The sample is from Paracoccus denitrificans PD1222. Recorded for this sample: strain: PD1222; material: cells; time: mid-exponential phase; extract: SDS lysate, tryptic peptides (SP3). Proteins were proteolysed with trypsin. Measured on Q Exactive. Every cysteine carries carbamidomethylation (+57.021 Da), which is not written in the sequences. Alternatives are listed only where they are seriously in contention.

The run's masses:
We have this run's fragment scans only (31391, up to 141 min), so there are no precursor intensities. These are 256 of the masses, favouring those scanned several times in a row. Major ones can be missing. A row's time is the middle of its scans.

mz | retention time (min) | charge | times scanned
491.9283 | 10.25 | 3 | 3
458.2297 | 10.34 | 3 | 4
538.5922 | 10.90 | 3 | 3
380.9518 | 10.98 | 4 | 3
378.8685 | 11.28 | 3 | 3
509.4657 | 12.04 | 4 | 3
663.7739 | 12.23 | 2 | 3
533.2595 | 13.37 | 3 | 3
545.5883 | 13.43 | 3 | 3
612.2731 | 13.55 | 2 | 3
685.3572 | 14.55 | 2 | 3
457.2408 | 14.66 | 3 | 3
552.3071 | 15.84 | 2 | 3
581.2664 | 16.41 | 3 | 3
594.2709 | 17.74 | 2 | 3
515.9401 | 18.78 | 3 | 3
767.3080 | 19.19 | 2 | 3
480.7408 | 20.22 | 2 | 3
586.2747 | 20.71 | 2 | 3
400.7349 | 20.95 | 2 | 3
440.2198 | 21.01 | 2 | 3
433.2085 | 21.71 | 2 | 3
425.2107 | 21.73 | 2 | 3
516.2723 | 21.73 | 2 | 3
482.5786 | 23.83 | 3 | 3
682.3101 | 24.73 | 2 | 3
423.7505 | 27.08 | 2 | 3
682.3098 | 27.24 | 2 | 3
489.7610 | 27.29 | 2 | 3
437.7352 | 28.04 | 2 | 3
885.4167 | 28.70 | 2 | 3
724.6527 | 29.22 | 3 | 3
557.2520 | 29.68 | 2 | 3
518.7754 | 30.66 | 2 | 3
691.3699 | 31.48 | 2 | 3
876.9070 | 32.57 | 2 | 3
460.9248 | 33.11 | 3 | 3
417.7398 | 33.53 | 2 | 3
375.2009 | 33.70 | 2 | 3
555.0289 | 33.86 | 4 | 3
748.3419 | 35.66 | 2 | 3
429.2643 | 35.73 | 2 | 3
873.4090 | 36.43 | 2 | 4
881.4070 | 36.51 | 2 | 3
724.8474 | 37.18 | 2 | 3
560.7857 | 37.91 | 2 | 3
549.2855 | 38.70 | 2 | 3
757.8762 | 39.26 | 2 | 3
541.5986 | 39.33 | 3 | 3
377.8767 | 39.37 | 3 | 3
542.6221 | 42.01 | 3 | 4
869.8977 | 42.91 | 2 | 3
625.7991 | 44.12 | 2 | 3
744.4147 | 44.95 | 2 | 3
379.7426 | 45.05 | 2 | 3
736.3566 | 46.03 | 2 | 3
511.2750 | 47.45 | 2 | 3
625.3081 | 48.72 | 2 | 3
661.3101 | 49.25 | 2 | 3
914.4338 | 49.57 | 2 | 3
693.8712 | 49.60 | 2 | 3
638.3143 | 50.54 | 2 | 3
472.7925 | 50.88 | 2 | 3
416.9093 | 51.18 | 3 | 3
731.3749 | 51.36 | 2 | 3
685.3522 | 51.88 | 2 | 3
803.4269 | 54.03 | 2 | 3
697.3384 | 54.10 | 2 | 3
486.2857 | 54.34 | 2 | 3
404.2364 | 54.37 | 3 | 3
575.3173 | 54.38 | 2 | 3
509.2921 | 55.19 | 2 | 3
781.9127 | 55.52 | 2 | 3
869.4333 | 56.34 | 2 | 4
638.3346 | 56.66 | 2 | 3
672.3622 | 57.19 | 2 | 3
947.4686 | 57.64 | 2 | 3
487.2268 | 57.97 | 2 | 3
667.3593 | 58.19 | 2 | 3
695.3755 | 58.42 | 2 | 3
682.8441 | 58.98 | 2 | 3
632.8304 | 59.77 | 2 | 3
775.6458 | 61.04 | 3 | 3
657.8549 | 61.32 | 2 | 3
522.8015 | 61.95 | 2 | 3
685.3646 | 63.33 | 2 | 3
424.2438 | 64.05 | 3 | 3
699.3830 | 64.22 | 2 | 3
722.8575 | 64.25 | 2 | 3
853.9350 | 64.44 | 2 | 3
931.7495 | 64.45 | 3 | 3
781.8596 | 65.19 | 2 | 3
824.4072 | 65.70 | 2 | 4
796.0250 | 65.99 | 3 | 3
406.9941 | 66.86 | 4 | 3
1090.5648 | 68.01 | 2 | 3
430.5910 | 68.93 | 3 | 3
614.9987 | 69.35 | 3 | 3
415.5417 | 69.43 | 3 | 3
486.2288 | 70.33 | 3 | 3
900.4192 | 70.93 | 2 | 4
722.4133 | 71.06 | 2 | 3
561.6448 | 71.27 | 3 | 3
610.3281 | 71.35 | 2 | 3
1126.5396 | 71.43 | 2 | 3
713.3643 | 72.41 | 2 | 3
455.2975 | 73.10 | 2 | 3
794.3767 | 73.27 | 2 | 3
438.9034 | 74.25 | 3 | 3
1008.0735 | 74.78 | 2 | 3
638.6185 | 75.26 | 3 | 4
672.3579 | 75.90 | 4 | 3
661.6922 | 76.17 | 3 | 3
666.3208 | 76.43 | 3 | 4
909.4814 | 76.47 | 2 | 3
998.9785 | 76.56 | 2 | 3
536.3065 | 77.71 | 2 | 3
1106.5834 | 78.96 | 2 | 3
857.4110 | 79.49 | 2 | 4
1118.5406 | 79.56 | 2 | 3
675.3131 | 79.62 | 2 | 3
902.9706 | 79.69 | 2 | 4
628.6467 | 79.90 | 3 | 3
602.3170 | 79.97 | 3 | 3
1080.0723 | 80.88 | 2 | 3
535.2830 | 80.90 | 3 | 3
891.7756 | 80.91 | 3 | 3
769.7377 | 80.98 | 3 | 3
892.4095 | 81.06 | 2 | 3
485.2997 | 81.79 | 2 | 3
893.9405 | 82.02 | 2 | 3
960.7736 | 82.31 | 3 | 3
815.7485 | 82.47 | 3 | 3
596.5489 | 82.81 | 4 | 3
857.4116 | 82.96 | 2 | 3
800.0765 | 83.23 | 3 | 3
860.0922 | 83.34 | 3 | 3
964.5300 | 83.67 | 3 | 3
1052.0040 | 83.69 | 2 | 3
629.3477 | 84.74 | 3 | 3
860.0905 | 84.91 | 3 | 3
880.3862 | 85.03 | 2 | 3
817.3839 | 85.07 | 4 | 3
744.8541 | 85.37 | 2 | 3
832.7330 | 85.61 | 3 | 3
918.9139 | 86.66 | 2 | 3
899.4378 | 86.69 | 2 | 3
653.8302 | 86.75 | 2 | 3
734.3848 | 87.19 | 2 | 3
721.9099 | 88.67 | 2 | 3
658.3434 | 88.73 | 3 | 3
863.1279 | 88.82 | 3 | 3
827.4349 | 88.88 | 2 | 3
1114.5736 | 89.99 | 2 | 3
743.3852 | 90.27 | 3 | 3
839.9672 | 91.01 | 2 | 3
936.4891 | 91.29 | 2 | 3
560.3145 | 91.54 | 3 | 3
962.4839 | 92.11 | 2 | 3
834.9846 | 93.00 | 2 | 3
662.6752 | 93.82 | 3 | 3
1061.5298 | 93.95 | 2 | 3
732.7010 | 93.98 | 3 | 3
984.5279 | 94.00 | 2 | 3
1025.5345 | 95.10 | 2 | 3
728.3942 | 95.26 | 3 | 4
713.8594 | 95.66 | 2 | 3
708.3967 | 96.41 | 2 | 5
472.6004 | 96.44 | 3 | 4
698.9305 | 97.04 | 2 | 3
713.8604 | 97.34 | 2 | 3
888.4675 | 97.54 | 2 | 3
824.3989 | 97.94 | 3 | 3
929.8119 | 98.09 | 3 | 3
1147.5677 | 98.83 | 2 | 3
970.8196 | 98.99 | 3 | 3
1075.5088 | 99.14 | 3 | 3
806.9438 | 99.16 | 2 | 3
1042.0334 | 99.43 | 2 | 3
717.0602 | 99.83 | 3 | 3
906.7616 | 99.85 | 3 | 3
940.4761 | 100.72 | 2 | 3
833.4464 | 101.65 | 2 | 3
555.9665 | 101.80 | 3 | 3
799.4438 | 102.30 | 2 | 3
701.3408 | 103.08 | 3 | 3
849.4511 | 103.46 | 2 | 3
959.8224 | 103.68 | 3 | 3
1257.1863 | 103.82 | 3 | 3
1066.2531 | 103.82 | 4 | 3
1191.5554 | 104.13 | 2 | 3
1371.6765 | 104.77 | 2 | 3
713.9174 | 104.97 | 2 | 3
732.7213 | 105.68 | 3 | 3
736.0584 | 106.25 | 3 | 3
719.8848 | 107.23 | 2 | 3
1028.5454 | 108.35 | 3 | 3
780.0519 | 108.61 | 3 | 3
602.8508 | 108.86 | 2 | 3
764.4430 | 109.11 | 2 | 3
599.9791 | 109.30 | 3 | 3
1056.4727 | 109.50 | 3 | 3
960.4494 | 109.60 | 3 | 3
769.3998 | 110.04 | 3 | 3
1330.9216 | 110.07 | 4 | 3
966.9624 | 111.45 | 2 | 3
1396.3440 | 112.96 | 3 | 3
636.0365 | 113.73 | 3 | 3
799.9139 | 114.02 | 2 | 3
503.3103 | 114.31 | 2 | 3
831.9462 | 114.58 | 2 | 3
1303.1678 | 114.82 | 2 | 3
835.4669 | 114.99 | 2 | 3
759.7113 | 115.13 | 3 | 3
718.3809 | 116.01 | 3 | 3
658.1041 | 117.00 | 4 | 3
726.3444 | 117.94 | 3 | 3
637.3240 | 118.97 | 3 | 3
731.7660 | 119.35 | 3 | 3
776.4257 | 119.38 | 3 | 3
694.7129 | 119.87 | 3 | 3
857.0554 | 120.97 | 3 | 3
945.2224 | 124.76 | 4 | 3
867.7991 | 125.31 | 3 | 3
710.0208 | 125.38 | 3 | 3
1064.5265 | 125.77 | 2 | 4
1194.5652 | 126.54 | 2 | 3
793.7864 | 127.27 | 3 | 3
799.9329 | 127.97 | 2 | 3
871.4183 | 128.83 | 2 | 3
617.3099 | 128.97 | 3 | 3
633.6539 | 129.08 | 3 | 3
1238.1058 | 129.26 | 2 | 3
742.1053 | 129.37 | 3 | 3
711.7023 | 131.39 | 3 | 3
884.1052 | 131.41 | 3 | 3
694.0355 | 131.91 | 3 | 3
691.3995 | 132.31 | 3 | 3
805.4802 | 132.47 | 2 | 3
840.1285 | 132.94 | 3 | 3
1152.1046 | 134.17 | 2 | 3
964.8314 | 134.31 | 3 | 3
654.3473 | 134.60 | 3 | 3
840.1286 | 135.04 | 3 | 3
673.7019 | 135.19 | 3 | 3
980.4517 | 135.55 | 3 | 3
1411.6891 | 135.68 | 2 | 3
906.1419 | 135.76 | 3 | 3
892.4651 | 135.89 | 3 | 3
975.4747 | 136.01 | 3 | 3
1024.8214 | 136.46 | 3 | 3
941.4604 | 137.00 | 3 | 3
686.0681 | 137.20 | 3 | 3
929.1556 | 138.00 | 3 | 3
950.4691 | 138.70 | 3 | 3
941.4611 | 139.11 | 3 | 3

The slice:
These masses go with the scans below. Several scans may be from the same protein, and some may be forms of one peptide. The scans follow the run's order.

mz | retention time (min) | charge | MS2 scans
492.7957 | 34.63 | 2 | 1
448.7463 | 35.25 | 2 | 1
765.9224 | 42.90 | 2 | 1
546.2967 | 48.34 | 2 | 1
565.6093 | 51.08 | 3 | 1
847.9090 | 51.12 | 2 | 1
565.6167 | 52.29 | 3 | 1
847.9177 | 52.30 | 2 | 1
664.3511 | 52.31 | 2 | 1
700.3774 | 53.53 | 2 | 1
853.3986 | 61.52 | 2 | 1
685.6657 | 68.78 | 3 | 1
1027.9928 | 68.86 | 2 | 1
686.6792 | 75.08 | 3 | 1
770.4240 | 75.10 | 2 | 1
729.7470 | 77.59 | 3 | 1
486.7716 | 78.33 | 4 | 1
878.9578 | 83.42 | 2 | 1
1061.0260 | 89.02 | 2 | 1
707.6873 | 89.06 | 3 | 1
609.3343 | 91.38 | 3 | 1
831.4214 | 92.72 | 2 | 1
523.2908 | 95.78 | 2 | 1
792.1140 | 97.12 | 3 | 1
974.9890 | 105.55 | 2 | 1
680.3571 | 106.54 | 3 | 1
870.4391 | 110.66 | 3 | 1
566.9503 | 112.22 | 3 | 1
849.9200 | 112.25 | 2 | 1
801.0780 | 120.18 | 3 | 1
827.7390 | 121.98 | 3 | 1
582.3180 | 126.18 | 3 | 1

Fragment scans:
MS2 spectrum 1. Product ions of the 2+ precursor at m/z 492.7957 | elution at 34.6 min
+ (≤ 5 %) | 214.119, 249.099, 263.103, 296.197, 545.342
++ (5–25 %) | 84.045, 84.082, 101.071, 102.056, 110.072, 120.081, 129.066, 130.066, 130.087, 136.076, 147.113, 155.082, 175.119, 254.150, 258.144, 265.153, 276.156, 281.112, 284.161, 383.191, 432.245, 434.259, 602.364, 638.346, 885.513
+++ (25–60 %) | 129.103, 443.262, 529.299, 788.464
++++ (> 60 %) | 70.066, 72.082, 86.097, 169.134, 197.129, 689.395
Annotation:
y1: 175.119
y5: 545.342
y6: 602.364
y7: 689.395
y8: 788.464
y9: 885.513
y9 2+: 443.262
b2: 197.129
b3: 296.197
y9-H2O 2+: 434.259
a2: 169.134
internal GSL: 258.144
internal PVS: 284.161
immonium P: 70.066
immonium V: 72.082
immonium L/I: 86.097
Possible identities:
1. VPVSGSLVAR (prob. 0.99)
Protein: Transcriptional regulator, Fis family (Pden_3888, A1B8W0)

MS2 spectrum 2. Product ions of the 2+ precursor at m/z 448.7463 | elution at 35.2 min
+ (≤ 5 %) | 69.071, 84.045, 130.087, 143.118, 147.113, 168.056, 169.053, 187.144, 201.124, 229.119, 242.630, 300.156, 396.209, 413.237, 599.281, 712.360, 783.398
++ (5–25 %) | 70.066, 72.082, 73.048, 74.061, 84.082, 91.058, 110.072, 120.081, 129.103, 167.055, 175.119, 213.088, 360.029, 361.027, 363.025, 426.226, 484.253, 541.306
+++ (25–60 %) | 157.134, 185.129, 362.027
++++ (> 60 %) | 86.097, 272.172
Annotation:
y1: 175.119
y2: 272.172
y4: 484.253
y4 2+: 242.630
y5: 599.281
y6: 712.360
y7: 783.398
b2: 185.129
b4: 413.237
a2: 157.134
internal LD-CO: 201.124
internal DP: 213.088
internal LD: 229.119
internal ALD: 300.156
immonium P: 70.066
immonium L/I: 86.097
Possible identities:
1. IALDPDPR (prob. 0.99)
Protein: Transcriptional regulator, Fis family (Pden_3888, A1B8W0)

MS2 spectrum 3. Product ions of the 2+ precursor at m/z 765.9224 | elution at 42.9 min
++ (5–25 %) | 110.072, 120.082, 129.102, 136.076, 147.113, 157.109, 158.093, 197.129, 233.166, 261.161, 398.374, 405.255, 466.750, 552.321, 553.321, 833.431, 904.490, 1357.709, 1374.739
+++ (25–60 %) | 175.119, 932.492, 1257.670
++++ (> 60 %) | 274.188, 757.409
Annotation:
y1: 175.119
y2: 274.188
y13: 1374.739
b8: 833.431
b9: 932.492
b9 2+: 466.750
b12: 1257.670
y1-H2O: 157.109
y1-NH3: 158.093
y13-NH3: 1357.709
precursor-NH3 2+: 757.409
internal VP: 197.129
immonium Y: 136.076
Possible identities:
1. RVGGATYQVPVEVR (prob. 0.85)

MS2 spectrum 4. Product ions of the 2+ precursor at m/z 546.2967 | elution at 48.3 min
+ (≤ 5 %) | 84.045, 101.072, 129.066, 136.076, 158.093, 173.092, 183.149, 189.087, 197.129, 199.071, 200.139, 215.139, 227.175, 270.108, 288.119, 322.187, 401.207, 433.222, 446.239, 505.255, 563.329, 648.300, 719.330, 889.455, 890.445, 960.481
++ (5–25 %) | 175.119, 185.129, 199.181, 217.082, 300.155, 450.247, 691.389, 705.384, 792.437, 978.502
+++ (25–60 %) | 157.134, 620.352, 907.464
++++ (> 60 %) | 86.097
Annotation:
y1: 175.119
y2: 322.187
y3: 450.247
y4: 563.329
y5: 620.352
y6: 691.389
y7: 792.437
y8: 907.464
y9: 978.502
b2: 185.129
b3: 300.155
b4: 401.207
y1-NH3: 158.093
y3-NH3: 433.222
y8-H2O: 889.455
y8-NH3: 890.445
a2: 157.134
internal AG: 129.066
internal TA: 173.092
internal DT-CO: 189.087
internal DT-H2O: 199.071
internal DT: 217.082
internal ADT-H2O: 270.108
internal ADT: 288.119
internal GIQF: 446.239
immonium Q-NH3: 84.045
immonium L/I: 86.097
immonium Q: 101.072
Possible identities:
1. LADTAGIQFR (prob. 0.99)
Protein: tRNA uridine 5-carboxymethylaminomethyl modification enzyme MnmG (mnmG, A1AXX7)

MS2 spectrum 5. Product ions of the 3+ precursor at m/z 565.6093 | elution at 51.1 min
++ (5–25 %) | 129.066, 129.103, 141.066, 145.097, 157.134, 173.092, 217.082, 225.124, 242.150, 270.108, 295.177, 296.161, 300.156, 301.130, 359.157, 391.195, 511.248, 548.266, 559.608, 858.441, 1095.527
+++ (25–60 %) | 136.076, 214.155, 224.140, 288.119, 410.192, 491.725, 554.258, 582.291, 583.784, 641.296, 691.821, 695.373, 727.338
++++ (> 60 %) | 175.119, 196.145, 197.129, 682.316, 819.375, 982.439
Annotation:
y1: 175.119
y3: 391.195
y4: 554.258
y5: 682.316
y6: 819.375
y6 2+: 410.192
y7: 982.439
y7 2+: 491.725
y8: 1095.527
y8 2+: 548.266
y9 2+: 583.784
y10 2+: 641.296
y11 2+: 691.821
y12 2+: 727.338
b2: 242.150
b2-H2O: 224.140
b2-NH3: 225.124
b3-H2O: 295.177
b3-NH3: 296.161
b5-H2O: 511.248
b6-H2O: 582.291
b7-H2O: 695.373
b8-H2O: 858.441
a2: 214.155
precursor-H2O 3+: 559.608
internal AT-CO: 145.097
internal AT: 173.092
internal TD: 217.082
internal ATD-H2O: 270.108
internal ATD: 288.119
internal DAL: 300.156
internal YH: 301.130
internal ATDA: 359.157
immonium Y: 136.076
Possible identities:
1. QLATDALYHQYTDR (prob. 0.99)
Protein: tRNA uridine 5-carboxymethylaminomethyl modification enzyme MnmG (mnmG, A1AXX7)

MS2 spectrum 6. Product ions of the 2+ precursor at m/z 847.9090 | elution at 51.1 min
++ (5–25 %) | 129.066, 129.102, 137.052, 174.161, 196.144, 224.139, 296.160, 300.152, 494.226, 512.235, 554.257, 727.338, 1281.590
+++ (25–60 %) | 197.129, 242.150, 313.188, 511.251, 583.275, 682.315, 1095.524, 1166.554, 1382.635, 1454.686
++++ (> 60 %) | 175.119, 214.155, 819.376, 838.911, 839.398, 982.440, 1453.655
The same neutral mass as scan 5, in a different charge state and at about the same time. Recurring here: that scan's b2, y1, y4, y5, y6, y7, y8 and y12 2+.
Annotation:
y1: 175.119
y4: 554.257
y5: 682.315
y6: 819.376
y7: 982.440
y8: 1095.524
y9: 1166.554
y10: 1281.590
y11: 1382.635
y12 2+: 727.338
b2: 242.150
b3: 313.188
b2-H2O: 224.139
b3-NH3: 296.160
b5-H2O: 511.251
b5-NH3: 512.235
b6-NH3: 583.275
a2: 214.155
precursor-H2O 2+: 838.911
precursor-NH3 2+: 839.398
Possible identities:
1. QLATDALYHQYTDR (prob. 0.99)
Protein: tRNA uridine 5-carboxymethylaminomethyl modification enzyme MnmG (mnmG, A1AXX7)

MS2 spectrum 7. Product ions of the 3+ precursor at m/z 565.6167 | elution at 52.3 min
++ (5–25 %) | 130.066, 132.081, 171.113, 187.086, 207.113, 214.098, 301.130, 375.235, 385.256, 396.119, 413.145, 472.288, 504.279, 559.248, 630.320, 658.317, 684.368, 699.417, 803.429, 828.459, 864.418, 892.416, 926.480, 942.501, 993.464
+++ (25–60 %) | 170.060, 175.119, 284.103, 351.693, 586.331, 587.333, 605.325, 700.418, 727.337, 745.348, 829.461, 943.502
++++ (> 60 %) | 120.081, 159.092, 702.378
Annotation:
y1: 175.119
y3: 375.235
y4: 504.279
y5: 605.325
y6: 702.378
y6 2+: 351.693
y7: 803.429
b5: 559.248
b6: 658.317
b7: 745.348
b8: 892.416
b9: 993.464
y6-H2O: 684.368
b7-H2O: 727.337
a6: 630.320
a8: 864.418
immonium F: 120.081
Possible identities:
1. DRAESVSFTPTELSR (prob. 0.99)
Protein: tRNA uridine 5-carboxymethylaminomethyl modification enzyme MnmG (mnmG, A1AXX7)
Likely interfering peptide: WNELNSPLR (2+, m/z 564.79): b2 301.130, y3 385.256, y4 472.288, y5 586.331, y6 699.417, y7 828.459, y8 942.501

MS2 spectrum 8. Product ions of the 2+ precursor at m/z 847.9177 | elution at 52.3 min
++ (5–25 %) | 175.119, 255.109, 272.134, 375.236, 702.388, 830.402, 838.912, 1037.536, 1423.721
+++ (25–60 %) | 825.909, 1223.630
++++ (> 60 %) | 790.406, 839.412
The same neutral mass as scan 7, at another charge and at about the same time. Shared peaks include scan 7's y1, y3 and y6.
Annotation:
y1: 175.119
y3: 375.236
y6: 702.388
y9: 1037.536
y11: 1223.630
y13: 1423.721
y14 2+: 790.406
b2: 272.134
b2-NH3: 255.109
precursor-H2O 2+: 838.912
precursor-NH3 2+: 839.412
Possible identities:
1. DRAESVSFTPTELSR (prob. 0.99)
Protein: tRNA uridine 5-carboxymethylaminomethyl modification enzyme MnmG (mnmG, A1AXX7)

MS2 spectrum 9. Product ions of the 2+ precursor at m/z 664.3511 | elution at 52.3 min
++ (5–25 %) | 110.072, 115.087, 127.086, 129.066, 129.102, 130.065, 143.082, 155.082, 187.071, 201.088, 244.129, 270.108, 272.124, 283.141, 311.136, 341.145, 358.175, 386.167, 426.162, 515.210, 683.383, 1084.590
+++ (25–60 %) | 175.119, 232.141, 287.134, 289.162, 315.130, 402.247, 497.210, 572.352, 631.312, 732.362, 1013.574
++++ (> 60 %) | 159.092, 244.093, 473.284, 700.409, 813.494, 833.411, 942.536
Annotation:
y1: 175.119
y2: 232.141
y4: 402.247
y5: 473.284
y6: 572.352
y7: 700.409
y8: 813.494
y9: 942.536
y10: 1013.574
b2: 129.066
b3: 244.093
b4: 315.130
b5: 386.167
b6: 515.210
y7-NH3: 683.383
a4: 287.134
a5: 358.175
internal AA-CO: 115.087
internal AA: 143.082
internal DA: 187.071
internal AE: 201.088
internal AAE: 272.124
Possible identities:
1. AGDAAEIQVAGLGR (prob. 0.99)
Protein: Transcriptional regulator, Fis family (Pden_3888, A1B8W0)

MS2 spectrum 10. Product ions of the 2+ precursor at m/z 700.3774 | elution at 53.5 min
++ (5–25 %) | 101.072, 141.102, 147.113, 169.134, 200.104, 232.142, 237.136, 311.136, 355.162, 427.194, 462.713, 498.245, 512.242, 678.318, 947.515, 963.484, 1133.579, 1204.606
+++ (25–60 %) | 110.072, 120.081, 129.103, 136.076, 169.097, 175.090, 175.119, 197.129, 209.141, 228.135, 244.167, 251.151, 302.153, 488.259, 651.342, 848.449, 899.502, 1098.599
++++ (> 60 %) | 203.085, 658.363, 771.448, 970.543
Annotation:
y1: 175.119
y2: 232.142
y5: 488.259
y7: 658.363
y8: 771.448
y9: 899.502
y10: 970.543
y11: 1098.599
b2: 203.085
b3: 302.153
a2: 175.090
internal QA: 200.104
internal VQ: 228.135
immonium Q: 101.072
Possible identities:
1. MAVQAQLGLGQAGR (prob. 0.99)
Protein: Adenosylmethionine-8-amino-7-oxononanoate aminotransferase (bioA, A1B659)

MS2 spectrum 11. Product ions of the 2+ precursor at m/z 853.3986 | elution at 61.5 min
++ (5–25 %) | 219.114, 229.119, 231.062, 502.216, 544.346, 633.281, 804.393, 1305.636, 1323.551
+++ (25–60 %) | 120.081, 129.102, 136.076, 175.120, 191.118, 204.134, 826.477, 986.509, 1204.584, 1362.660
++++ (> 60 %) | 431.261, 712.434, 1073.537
Annotation:
y2: 204.134
y5: 431.261
y6: 544.346
y8: 712.434
y9: 826.477
y10: 986.509
y11: 1073.537
y12: 1204.584
y13: 1305.636
y14: 1362.660
b2: 231.062
b5: 502.216
y1-H2O: 129.102
internal DI: 229.119
Possible identities:
1. DDIGTMSCNPAIGGLGK (prob. 0.99)
Protein: tRNA uridine 5-carboxymethylaminomethyl modification enzyme MnmG (mnmG, A1AXX7)

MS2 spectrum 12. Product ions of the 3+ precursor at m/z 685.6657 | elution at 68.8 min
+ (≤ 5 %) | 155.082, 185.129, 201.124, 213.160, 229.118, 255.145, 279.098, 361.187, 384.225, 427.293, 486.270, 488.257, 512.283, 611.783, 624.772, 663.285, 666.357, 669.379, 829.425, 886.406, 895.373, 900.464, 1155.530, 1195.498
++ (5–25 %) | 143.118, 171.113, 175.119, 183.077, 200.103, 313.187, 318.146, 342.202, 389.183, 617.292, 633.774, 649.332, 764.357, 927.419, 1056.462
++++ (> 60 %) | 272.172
Annotation:
y1: 175.119
y2: 272.172
y4: 486.270
y5: 649.332
y6: 764.357
y7: 927.419
y8: 1056.462
y9: 1155.530
b2: 200.103
b3: 313.187
b4: 384.225
b5: 512.283
b7: 666.357
b8: 829.425
b9: 900.464
y2-NH3: 255.145
b2-NH3: 183.077
internal AV-CO: 143.118
internal PG: 155.082
internal AV: 171.113
internal IA: 185.129
internal VE-CO: 201.124
internal VE: 229.118
internal YD: 279.098
internal PGY: 318.146
internal PGYA: 389.183
internal PGYAVE: 617.292
Possible identities:
1. AQIAQPGYAVEYDYVDPR (prob. 0.99)
Protein: tRNA uridine 5-carboxymethylaminomethyl modification enzyme MnmG (mnmG, A1AXX7)

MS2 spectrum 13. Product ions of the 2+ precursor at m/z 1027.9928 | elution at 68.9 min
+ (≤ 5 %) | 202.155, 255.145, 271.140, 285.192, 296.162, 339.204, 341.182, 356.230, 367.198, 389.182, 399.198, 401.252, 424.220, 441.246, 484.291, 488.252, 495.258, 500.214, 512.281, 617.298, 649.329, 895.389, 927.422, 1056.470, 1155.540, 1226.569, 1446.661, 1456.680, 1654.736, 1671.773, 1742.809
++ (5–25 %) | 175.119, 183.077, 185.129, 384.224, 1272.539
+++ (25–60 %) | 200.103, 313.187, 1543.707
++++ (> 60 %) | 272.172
Same neutral mass as scan 12, in a different charge state and at about the same time. Shared peaks include scan 12's b4, b5, y1, y2, y5, y7, y8 and y9.
Annotation:
y1: 175.119
y2: 272.172
y5: 649.329
y7: 927.422
y8: 1056.470
y9: 1155.540
y10: 1226.569
y12: 1446.661
y13: 1543.707
y14: 1671.773
y15: 1742.809
b2: 200.103
b3: 313.187
b4: 384.224
b5: 512.281
y2-NH3: 255.145
y14-NH3: 1654.736
b2-NH3: 183.077
b3-NH3: 296.162
b4-NH3: 367.198
b5-NH3: 495.258
a3: 285.192
a4: 356.230
a5: 484.291
internal IA: 185.129
internal PGYA: 389.182
internal QIAQ: 441.246
internal PGYAV: 488.252
internal PGYAVE: 617.298
Possible identities:
1. AQIAQPGYAVEYDYVDPR (prob. 0.99)
Protein: tRNA uridine 5-carboxymethylaminomethyl modification enzyme MnmG (mnmG, A1AXX7)

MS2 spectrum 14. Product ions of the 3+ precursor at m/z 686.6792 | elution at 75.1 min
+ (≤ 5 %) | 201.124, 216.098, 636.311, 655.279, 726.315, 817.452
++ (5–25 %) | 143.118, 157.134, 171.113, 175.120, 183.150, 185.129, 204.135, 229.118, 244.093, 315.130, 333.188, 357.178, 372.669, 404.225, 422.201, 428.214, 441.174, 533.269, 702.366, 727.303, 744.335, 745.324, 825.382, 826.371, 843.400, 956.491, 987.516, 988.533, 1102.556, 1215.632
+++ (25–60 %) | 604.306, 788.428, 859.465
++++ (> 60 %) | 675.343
Annotation:
y1: 175.120
y3: 333.188
y4: 404.225
y5: 533.269
y6: 604.306
y7: 675.343
y8: 788.428
y9: 859.465
y10: 987.516
y11: 1102.556
y12: 1215.632
b2: 216.098
b8: 744.335
b9: 843.400
b10: 956.491
b5-NH3: 441.174
b7-H2O: 655.279
b8-H2O: 726.315
b8-NH3: 727.303
b9-H2O: 825.382
b9-NH3: 826.371
internal AV-CO: 143.118
internal AI-CO: 157.134
internal AV: 171.113
internal AI: 185.129
internal LD-CO: 201.124
internal LD: 229.118
internal DQ: 244.093
internal DQA: 315.130
internal LDQ: 357.178
internal LDQA: 428.214
Possible identities:
1. QSGNASQAVLDQAIAAEASAR (prob. 0.99)
Protein: Transcriptional regulator, Fis family (Pden_3888, A1B8W0)

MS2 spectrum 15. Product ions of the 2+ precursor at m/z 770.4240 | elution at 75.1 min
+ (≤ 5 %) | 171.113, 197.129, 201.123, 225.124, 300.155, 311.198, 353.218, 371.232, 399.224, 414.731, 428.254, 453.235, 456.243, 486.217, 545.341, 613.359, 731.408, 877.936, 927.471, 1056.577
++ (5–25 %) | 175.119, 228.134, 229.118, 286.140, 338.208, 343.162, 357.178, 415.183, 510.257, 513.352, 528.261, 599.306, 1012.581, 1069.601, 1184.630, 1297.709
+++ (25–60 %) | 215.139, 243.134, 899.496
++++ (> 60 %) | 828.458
Annotation:
y1: 175.119
y5: 545.341
y7: 731.408
y8: 828.458
y8 2+: 414.731
y9: 899.496
y10: 1012.581
y11: 1069.601
y12: 1184.630
y13: 1297.709
b2: 243.134
b2-H2O: 225.124
b3-H2O: 338.208
b4-H2O: 453.235
b5-H2O: 510.257
a2: 215.139
internal GL: 171.113
internal TV: 201.123
internal LD: 229.118
internal LDG: 286.140
internal DGLA: 357.178
internal TVVA: 371.232
internal ILDG: 399.224
Possible identities:
1. EILDGLAPGETVVAR (prob. 0.99)
Protein: Transcriptional regulator, Fis family (Pden_3888, A1B8W0)
Likely interfering peptide: GGIDIVSGGTDNHLCLADLRPK (3+, m/z 770.06): b3 228.134, b4 343.162, b5 456.243, y4 513.352

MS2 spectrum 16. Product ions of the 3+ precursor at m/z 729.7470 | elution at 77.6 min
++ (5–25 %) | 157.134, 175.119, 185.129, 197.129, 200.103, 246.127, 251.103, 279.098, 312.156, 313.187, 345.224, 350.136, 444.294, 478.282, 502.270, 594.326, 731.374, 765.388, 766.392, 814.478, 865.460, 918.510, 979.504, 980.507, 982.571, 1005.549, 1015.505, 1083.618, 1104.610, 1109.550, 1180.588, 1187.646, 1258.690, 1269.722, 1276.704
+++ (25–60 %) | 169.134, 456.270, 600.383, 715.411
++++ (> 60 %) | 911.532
Annotation:
y1: 175.119
y3: 345.224
y4: 444.294
y6: 600.383
y7: 715.411
y8: 814.478
y9: 911.532
y9 2+: 456.270
y10: 982.571
y11: 1083.618
y13: 1269.722
b2: 185.129
b3: 313.187
b9: 918.510
b10: 1005.549
b11: 1104.610
b13: 1276.704
b12-H2O: 1187.646
b12-H2O 2+: 594.326
b13-H2O: 1258.690
a2: 157.134
internal PV-CO: 169.134
internal PV: 197.129
internal AQ: 200.103
internal PVD: 312.156
Possible identities:
1. IAQLNLGHASVTAPVDGVVVAR (prob. 0.99)
Protein: Transcriptional regulator, Fis family (Pden_3888, A1B8W0)

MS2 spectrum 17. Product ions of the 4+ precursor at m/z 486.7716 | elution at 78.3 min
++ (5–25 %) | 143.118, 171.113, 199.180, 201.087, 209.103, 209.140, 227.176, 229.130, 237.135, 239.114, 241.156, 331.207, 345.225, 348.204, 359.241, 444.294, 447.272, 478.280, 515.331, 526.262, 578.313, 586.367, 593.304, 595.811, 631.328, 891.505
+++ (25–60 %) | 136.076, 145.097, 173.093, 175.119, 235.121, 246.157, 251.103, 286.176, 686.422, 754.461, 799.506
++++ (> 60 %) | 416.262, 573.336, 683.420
Annotation:
y1: 175.119
y2: 246.157
y3: 359.241
y4: 416.262
y5: 515.331
y6: 586.367
y7: 683.420
y8: 754.461
b3: 348.204
b4: 447.272
b5: 578.313
b11 2+: 595.811
b12 2+: 631.328
y2-NH3: 229.130
internal GL-CO: 143.118
internal GL: 171.113
internal HA: 209.103
internal HV-CO: 209.140
internal PH: 235.121
internal HV: 237.135
internal TH: 239.114
Possible identities:
1. LPHVMFGGLTHAPAVGLAR (prob. 0.99)
Protein: Adenosylmethionine-8-amino-7-oxononanoate aminotransferase (bioA, A1B659)

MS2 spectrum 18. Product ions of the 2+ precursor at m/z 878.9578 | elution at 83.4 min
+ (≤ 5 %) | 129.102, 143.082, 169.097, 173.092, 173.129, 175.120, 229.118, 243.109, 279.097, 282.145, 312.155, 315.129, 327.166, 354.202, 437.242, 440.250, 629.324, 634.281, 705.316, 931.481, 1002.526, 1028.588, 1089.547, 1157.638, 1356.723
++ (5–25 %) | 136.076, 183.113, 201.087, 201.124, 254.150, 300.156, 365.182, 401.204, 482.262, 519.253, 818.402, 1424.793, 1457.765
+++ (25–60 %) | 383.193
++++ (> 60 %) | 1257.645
Annotation:
y1: 175.120
y5: 519.253
y6: 634.281
y7: 705.316
y8: 818.402
y9: 931.481
y10: 1002.526
y11: 1089.547
y13: 1257.645
y13 2+: 629.324
y14: 1356.723
y15: 1457.765
b2: 201.087
b3: 300.156
b4: 401.204
b3-H2O: 282.145
b4-H2O: 383.193
b5-H2O: 482.262
a2: 173.092
internal PA: 169.097
internal VT-CO: 173.129
internal VT-H2O: 183.113
internal VT: 201.124
internal PASA: 327.166
internal PASAI: 440.250
Possible identities:
1. EAVTVPASAILADASGER (prob. 0.99)
Protein: Transcriptional regulator, Fis family (Pden_3888, A1B8W0)

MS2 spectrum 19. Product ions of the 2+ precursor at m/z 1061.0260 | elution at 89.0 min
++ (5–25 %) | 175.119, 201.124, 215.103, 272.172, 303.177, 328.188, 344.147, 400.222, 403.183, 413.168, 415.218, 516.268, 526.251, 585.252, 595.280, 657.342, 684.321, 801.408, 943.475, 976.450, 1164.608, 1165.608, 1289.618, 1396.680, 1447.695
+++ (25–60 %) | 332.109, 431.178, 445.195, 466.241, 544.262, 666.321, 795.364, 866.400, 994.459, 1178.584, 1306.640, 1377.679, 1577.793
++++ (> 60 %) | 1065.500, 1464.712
Annotation:
y1: 175.119
y2: 303.177
y3: 466.241
y4: 595.280
y5: 666.321
y6: 795.364
y7: 866.400
y8: 994.459
y9: 1065.500
y10: 1178.584
y11: 1306.640
y12: 1377.679
y13: 1464.712
y14: 1577.793
b2: 201.124
b4: 445.195
b5: 544.262
b6: 657.342
b9: 943.475
y8-H2O: 976.450
y11-NH3: 1289.618
y13-NH3: 1447.695
b5-H2O: 526.251
a5: 516.268
internal DV: 215.103
internal DVL: 328.188
internal SED: 332.109
internal EDV: 344.147
internal LSAQ: 400.222
internal DVLS: 415.218
internal SEDV: 431.178
Possible identities:
1. LSEDVLSAQLAQAEAEYQR (prob. 0.99)
Protein: Transcriptional regulator, Fis family (Pden_3888, A1B8W0)

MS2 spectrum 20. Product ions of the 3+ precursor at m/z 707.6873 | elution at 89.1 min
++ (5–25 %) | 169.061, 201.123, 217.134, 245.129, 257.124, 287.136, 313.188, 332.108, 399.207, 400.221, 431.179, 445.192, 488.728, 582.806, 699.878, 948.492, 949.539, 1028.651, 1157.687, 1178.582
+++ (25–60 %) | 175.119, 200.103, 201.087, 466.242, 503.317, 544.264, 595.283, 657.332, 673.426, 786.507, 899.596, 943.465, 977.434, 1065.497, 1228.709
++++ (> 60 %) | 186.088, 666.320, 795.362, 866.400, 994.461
Same neutral mass as scan 19, at another charge and at about the same time. The peaks in common include scan 19's y3, y4, y5, y6, y7, y8, y9 and y10.
Annotation:
y1: 175.119
y3: 466.242
y4: 595.283
y5: 666.320
y6: 795.362
y7: 866.400
y8: 994.461
y9: 1065.497
y10: 1178.582
b2: 201.123
b4: 445.192
b5: 544.264
b9: 943.465
y8-NH3: 977.434
y8-H2O 2+: 488.728
internal AQ: 200.103
internal AE: 201.087
internal SAQ: 287.136
internal AQL: 313.188
internal SED: 332.108
internal LSAQ: 400.221
internal SEDV: 431.179
Possible identities:
1. LSEDVLSAQLAQAEAEYQR (prob. 0.99)
Protein: Transcriptional regulator, Fis family (Pden_3888, A1B8W0)

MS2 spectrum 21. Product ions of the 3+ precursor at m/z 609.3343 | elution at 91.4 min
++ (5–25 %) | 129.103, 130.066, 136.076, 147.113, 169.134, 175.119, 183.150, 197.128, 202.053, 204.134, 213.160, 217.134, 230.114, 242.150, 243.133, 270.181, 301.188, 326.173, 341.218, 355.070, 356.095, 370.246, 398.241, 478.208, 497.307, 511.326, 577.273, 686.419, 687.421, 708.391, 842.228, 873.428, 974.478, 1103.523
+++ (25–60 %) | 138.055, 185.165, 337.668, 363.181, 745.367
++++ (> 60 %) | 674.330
Annotation:
y1: 175.119
y3: 363.181
y4: 478.208
y5: 577.273
y6: 674.330
y6 2+: 337.668
y7: 745.367
y8: 873.428
y9: 974.478
y10: 1103.523
b2: 213.160
b3: 270.181
b4: 341.218
b6: 511.326
a2: 185.165
internal PV-CO: 169.134
internal PV: 197.128
internal TQ: 230.114
internal LGA: 242.150
internal IE: 243.133
Possible identities:
1. VLGAIGVIETQAPVDMGR (prob. 0.99)
Protein: Adenosylmethionine-8-amino-7-oxononanoate aminotransferase (bioA, A1B659)

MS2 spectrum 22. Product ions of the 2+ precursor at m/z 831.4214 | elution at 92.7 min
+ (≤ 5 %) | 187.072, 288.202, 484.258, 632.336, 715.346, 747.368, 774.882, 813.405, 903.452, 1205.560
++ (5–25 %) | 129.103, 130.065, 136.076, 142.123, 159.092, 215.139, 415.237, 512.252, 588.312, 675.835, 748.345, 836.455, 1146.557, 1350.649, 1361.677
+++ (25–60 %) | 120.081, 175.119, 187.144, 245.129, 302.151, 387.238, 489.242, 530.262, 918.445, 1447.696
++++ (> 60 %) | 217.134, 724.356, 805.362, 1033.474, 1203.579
Annotation:
y1: 175.119
y4: 489.242
y5: 588.312
y6: 748.345
y7: 805.362
y8: 918.445
y9: 1033.474
y10: 1146.557
y11: 1203.579
y12: 1350.649
y12 2+: 675.835
y13: 1447.696
y13 2+: 724.356
y14 2+: 774.882
b2: 215.139
y13-H2O 2+: 715.346
a2: 187.144
internal PF-CO: 217.134
internal PF: 245.129
internal PFG: 302.151
internal PFGI: 415.237
internal PFGID: 530.262
immonium F: 120.081
Possible identities:
1. LTPFGIDIGCVGQER (prob. 0.99)
Protein: tRNA uridine 5-carboxymethylaminomethyl modification enzyme MnmG (mnmG, A1AXX7)

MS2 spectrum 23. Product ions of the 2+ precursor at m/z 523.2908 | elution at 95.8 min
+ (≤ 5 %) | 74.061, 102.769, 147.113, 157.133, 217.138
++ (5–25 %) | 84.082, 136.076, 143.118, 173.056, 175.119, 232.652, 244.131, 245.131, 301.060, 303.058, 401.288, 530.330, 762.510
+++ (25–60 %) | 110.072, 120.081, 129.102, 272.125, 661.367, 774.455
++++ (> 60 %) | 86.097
Annotation:
y1: 175.119
y3: 401.288
y4: 530.330
y5: 661.367
y6: 774.455
b2: 173.056
b3: 272.125
a3: 244.131
internal LM-CO: 217.138
internal LM: 245.131
immonium L/I: 86.097
Possible identities:
1. DGVLMELIR (prob. 0.99)
Protein: Transcriptional regulator, AraC family (Pden_4834, A1BBK0)

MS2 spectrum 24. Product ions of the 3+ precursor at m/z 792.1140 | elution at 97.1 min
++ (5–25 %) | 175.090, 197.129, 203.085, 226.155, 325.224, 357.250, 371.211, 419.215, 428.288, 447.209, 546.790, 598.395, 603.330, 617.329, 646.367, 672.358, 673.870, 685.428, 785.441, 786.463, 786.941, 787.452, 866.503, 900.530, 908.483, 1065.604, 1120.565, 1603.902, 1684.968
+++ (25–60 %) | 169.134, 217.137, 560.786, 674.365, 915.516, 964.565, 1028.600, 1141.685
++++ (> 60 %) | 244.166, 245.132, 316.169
Annotation:
y2: 244.166
y3: 357.250
y4: 428.288
y6: 598.395
y7: 685.428
y9: 915.516
y10: 1028.600
y11: 1141.685
y15: 1603.902
y16 2+: 866.503
y18 2+: 964.565
y20 2+: 1065.604
b2: 245.132
b3: 316.169
b4: 447.209
b10: 1120.565
b10 2+: 560.786
b11 2+: 617.329
b12 2+: 673.870
y2-H2O: 226.155
b17-H2O 2+: 908.483
a2: 217.137
a4: 419.215
internal PV-CO: 169.134
internal MA-CO: 175.090
internal PV: 197.129
internal MA: 203.085
internal PVK: 325.224
internal PVKPDH: 674.365
Possible identities:
1. LMAMPVKPDHILIETSGLALPK (prob. 0.90)
Protein: Cobalamin biosynthesis protein CobW (Pden_2531, A1B524)

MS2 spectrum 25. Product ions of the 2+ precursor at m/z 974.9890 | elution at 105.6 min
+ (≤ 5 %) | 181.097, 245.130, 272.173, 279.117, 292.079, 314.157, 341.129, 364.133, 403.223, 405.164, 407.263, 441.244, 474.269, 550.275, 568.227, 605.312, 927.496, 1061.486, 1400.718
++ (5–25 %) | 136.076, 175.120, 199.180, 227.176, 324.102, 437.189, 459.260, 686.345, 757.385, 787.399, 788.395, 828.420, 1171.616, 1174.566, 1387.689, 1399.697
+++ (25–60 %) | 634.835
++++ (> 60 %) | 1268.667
Annotation:
y1: 175.120
y4: 474.269
y6: 686.345
y7: 757.385
y8: 828.420
y9: 927.496
y11: 1171.616
y12: 1268.667
y12 2+: 634.835
y13: 1399.697
b2: 227.176
b4: 550.275
b10-H2O: 1174.566
a2: 199.180
internal PF: 245.130
internal CM: 292.079
internal YC: 324.102
internal LYC: 437.189
internal LYCM: 568.227
immonium Y: 136.076
Possible identities:
1. LLYCMPPFVAAPDEVAR (prob. 0.99)
Protein: Adenosylmethionine-8-amino-7-oxononanoate aminotransferase (bioA, A1B659)

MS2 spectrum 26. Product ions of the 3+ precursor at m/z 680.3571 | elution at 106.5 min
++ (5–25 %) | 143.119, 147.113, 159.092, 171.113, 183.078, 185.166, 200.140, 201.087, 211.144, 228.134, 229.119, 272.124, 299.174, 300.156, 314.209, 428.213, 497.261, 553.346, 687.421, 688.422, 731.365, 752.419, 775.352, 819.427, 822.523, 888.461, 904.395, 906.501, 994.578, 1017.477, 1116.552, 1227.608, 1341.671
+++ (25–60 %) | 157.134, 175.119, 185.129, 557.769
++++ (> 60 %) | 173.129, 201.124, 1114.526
Annotation:
y1: 175.119
y4: 497.261
y6: 775.352
y7: 904.395
y8: 1017.477
y9: 1114.526
y9 2+: 557.769
y10: 1227.608
y11: 1341.671
b2: 201.124
b3: 314.209
a2: 173.129
internal IA-CO: 157.134
internal AE-H2O: 183.078
internal IA: 185.129
internal LN-CO: 200.140
internal AE: 201.087
internal LP: 211.144
internal LN: 228.134
internal AEA: 272.124
internal ALN: 299.174
internal EALN: 428.213
Possible identities:
1. SLIAEALNLPLEYDQHGR (prob. 0.99)
Protein: Transcriptional regulator, AraC family (Pden_4834, A1BBK0)

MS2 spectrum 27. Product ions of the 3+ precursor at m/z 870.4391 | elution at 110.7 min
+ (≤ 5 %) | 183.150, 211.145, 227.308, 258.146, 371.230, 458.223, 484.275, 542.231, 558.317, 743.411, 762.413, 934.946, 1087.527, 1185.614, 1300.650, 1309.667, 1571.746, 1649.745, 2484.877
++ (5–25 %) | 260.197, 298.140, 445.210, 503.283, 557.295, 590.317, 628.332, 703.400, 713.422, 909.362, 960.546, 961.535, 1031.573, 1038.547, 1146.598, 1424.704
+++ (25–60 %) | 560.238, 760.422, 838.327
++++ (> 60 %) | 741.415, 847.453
Annotation:
y2: 260.197
y4: 503.283
y5: 590.317
y6: 703.400
y7: 760.422
y8: 847.453
y9: 960.546
y10: 1031.573
y11: 1146.598
y12: 1309.667
y13: 1424.704
y14: 1571.746
y17 2+: 934.946
b2: 258.146
b4: 458.223
b5: 557.295
b6: 628.332
b7: 741.415
b10: 1038.547
b11: 1185.614
b12: 1300.650
y3-H2O: 371.230
a7: 713.422
internal IP-CO: 183.150
internal IP: 211.145
internal PAE: 298.140
internal PAEF: 445.210
internal PAEFD: 560.238
Possible identities:
1. KEEAVAIPAEFDYDALSGLSNELK (prob. 0.99)
Protein: tRNA uridine 5-carboxymethylaminomethyl modification enzyme MnmG (mnmG, A1AXX7)

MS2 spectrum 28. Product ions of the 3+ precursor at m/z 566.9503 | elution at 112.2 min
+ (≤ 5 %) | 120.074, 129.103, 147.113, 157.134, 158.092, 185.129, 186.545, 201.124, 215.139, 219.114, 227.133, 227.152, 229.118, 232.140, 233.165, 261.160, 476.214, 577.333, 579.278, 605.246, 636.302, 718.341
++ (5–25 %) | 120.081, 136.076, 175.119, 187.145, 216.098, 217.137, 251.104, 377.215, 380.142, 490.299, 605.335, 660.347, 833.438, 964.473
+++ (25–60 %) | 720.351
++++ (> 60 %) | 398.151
Annotation:
y1: 175.119
y3: 377.215
y4: 490.299
y6: 720.351
y7: 833.438
y8: 964.473
b2: 216.098
b5: 579.278
b6: 636.302
y1-NH3: 158.092
b7-NH3: 718.341
internal LT-CO: 187.145
internal ID-CO: 201.124
internal LT: 215.139
internal ID: 229.118
internal SY: 251.104
immonium Y: 136.076
Possible identities:
1. SQSYIGVMIDDLTTR (prob. 0.99)
Protein: tRNA uridine 5-carboxymethylaminomethyl modification enzyme MnmG (mnmG, A1AXX7)

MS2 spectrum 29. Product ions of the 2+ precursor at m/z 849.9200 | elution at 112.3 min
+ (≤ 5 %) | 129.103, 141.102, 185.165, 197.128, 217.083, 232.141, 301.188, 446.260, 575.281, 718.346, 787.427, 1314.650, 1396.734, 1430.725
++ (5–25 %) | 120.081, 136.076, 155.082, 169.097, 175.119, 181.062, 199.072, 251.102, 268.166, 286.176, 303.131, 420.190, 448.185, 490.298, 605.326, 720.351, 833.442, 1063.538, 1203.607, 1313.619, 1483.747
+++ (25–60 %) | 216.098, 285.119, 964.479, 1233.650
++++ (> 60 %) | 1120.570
The same neutral mass as scan 28, at another charge and at about the same time. The peaks in common include that scan's b2, y1, y4, y6, y7 and y8.
Annotation:
y1: 175.119
y4: 490.298
y5: 605.326
y6: 720.351
y7: 833.442
y8: 964.479
y9: 1063.538
y10: 1120.570
y11: 1233.650
y12: 1396.734
y13: 1483.747
b2: 216.098
b3: 303.131
b2-NH3: 199.072
b3-H2O: 285.119
b4-H2O: 448.185
b7-NH3: 718.346
internal SY: 251.102
immonium Y: 136.076
Possible identities:
1. SQSYIGVMIDDLTTR (prob. 0.99)
Protein: tRNA uridine 5-carboxymethylaminomethyl modification enzyme MnmG (mnmG, A1AXX7)

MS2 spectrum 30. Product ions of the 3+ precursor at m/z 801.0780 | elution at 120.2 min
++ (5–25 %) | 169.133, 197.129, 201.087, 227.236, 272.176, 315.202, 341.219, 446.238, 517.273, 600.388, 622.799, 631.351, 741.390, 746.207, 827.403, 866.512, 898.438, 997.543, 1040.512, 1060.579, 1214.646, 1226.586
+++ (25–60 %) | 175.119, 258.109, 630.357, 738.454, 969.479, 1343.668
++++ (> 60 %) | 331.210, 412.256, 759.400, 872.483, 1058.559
Annotation:
y1: 175.119
y3: 331.210
y4: 446.238
y5: 517.273
y6: 630.357
y7: 759.400
y8: 872.483
y9: 1058.559
y11: 1214.646
b13 2+: 622.799
b14: 1343.668
y7-H2O: 741.390
b8-H2O: 827.403
b9-H2O: 898.438
b10-H2O: 969.479
b11-H2O: 1040.512
b13-H2O: 1226.586
internal PV-CO: 169.133
internal PV: 197.129
internal AE: 201.087
Possible identities:
1. EPGPVHEVAAAEGVWLELADGVR (prob. 0.90)
Protein: Adenosylmethionine-8-amino-7-oxononanoate aminotransferase (bioA, A1B659)
Likely interfering peptide: EGADTIAGFFAEPVMGAGGVIPPAK (3+, m/z 801.41): b3 258.109, y3 315.202, y4 412.256, y8 738.454, y10 866.512

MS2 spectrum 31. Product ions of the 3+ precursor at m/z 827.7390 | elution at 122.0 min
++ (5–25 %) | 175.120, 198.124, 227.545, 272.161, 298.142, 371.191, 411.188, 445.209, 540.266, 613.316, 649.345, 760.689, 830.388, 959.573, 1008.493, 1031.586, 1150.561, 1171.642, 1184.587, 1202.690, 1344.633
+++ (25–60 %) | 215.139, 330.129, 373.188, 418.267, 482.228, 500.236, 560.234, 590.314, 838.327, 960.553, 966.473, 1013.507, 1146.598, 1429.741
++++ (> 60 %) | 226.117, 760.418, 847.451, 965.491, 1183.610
Against scan 27, the neutral mass is about 128.10 Da lighter. The peaks in common include that scan's y5, y7, y8 and y11. Shifted by that mass: that scan's b4 to 330.129 (b3 here), b6 to 500.236 (b5 here), b7 to 613.316 (b6 here).
Annotation:
y5: 590.314
y7: 760.418
y8: 847.451
y11: 1146.598
b3: 330.129
b5: 500.236
b6: 613.316
b4-H2O: 411.188
b5-H2O: 482.228
internal ALS: 272.161
internal PAE: 298.142
internal EAVA: 371.191
internal PAEF: 445.209
internal PAEFD: 560.234
Possible identities:
1. EEAVAIPAEFDYDALSGLSNELK (prob. 0.90)
Protein: tRNA uridine 5-carboxymethylaminomethyl modification enzyme MnmG (mnmG, A1AXX7)
Likely interfering peptide: AIHQQAPDFAAQATASEILVTGIK (3+, m/z 827.44): y4 418.267, b6 649.345, y9 959.573, b9 1008.493, b11 1150.561, y12 1202.690

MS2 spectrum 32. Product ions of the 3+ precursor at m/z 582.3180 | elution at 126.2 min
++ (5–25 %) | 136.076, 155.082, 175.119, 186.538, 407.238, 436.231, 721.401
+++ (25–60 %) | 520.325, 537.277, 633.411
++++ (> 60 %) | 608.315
Annotation:
y1: 175.119
y4: 436.231
y5: 537.277
y6: 608.315
y7: 721.401
b4: 407.238
b5: 520.325
b6: 633.411
Possible identities:
1. HGVLLIFDEIATGFGR (prob. 0.99)
Protein: Adenosylmethionine-8-amino-7-oxononanoate aminotransferase (bioA, A1B659)

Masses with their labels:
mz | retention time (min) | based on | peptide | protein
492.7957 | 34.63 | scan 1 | VPVSGSLVAR | Transcriptional regulator, Fis family (A1B8W0)
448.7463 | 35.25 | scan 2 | IALDPDPR | Transcriptional regulator, Fis family (A1B8W0)
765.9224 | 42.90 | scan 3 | RVGGATYQVPVEVR | -
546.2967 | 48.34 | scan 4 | LADTAGIQFR | mnmG
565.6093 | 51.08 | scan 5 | QLATDALYHQYTDR | mnmG
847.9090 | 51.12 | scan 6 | QLATDALYHQYTDR | mnmG
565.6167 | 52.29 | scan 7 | DRAESVSFTPTELSR | mnmG
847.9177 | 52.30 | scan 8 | DRAESVSFTPTELSR | mnmG
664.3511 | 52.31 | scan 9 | AGDAAEIQVAGLGR | Transcriptional regulator, Fis family (A1B8W0)
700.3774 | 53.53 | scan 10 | MAVQAQLGLGQAGR | bioA
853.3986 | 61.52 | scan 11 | DDIGTMSCNPAIGGLGK | mnmG
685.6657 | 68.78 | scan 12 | AQIAQPGYAVEYDYVDPR | mnmG
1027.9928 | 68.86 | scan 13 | AQIAQPGYAVEYDYVDPR | mnmG
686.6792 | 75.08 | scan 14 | QSGNASQAVLDQAIAAEASAR | Transcriptional regulator, Fis family (A1B8W0)
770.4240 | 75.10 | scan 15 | EILDGLAPGETVVAR | Transcriptional regulator, Fis family (A1B8W0)
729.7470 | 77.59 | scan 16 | IAQLNLGHASVTAPVDGVVVAR | Transcriptional regulator, Fis family (A1B8W0)
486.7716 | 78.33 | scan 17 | LPHVMFGGLTHAPAVGLAR | bioA
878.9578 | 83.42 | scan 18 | EAVTVPASAILADASGER | Transcriptional regulator, Fis family (A1B8W0)
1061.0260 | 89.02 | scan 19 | LSEDVLSAQLAQAEAEYQR | Transcriptional regulator, Fis family (A1B8W0)
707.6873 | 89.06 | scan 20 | LSEDVLSAQLAQAEAEYQR | Transcriptional regulator, Fis family (A1B8W0)
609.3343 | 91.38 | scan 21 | VLGAIGVIETQAPVDMGR | bioA
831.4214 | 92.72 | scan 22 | LTPFGIDIGCVGQER | mnmG
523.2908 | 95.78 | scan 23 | DGVLMELIR | Transcriptional regulator, AraC family (A1BBK0)
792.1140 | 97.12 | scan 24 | LMAMPVKPDHILIETSGLALPK | Cobalamin biosynthesis protein CobW (A1B524)
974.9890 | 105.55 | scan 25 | LLYCMPPFVAAPDEVAR | bioA
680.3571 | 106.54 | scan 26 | SLIAEALNLPLEYDQHGR | Transcriptional regulator, AraC family (A1BBK0)
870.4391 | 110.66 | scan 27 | KEEAVAIPAEFDYDALSGLSNELK | mnmG
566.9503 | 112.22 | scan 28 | SQSYIGVMIDDLTTR | mnmG
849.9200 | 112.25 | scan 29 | SQSYIGVMIDDLTTR | mnmG
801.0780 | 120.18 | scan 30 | EPGPVHEVAAAEGVWLELADGVR | bioA
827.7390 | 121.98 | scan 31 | EEAVAIPAEFDYDALSGLSNELK | mnmG
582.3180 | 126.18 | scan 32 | HGVLLIFDEIATGFGR | bioA

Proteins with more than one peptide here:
- Scans 1, 2, 9, 14, 15, 16, 18, 19 and 20: 8 peptides of Transcriptional regulator, Fis family (Pden_3888, A1B8W0). These scans cover residues 56-65, 99-117, 151-171, 197-218, 258-271, 294-301, 318-335 and 360-374 of its 389 residues.
- Scans 4, 5, 6, 7, 8, 11, 12, 13, 22, 27, 28, 29 and 31: 9 peptides of tRNA uridine 5-carboxymethylaminomethyl modification enzyme MnmG (mnmG, A1AXX7). These scans cover residues 37-53, 70-79, 330-347, 402-416, 444-458, 474-488, 533-546 and 556-579 of its 619 residues.
- Scans 10, 17, 21, 25, 30 and 32: 6 peptides of Adenosylmethionine-8-amino-7-oxononanoate aminotransferase (bioA, A1B659). These scans cover residues 20-42, 73-91, 120-133, 241-256, 364-381 and 399-415 of its 427 residues.
- Scans 23 and 26: 2 peptides of Transcriptional regulator, AraC family (Pden_4834, A1BBK0). These scans cover residues 110-136 of its 262 residues.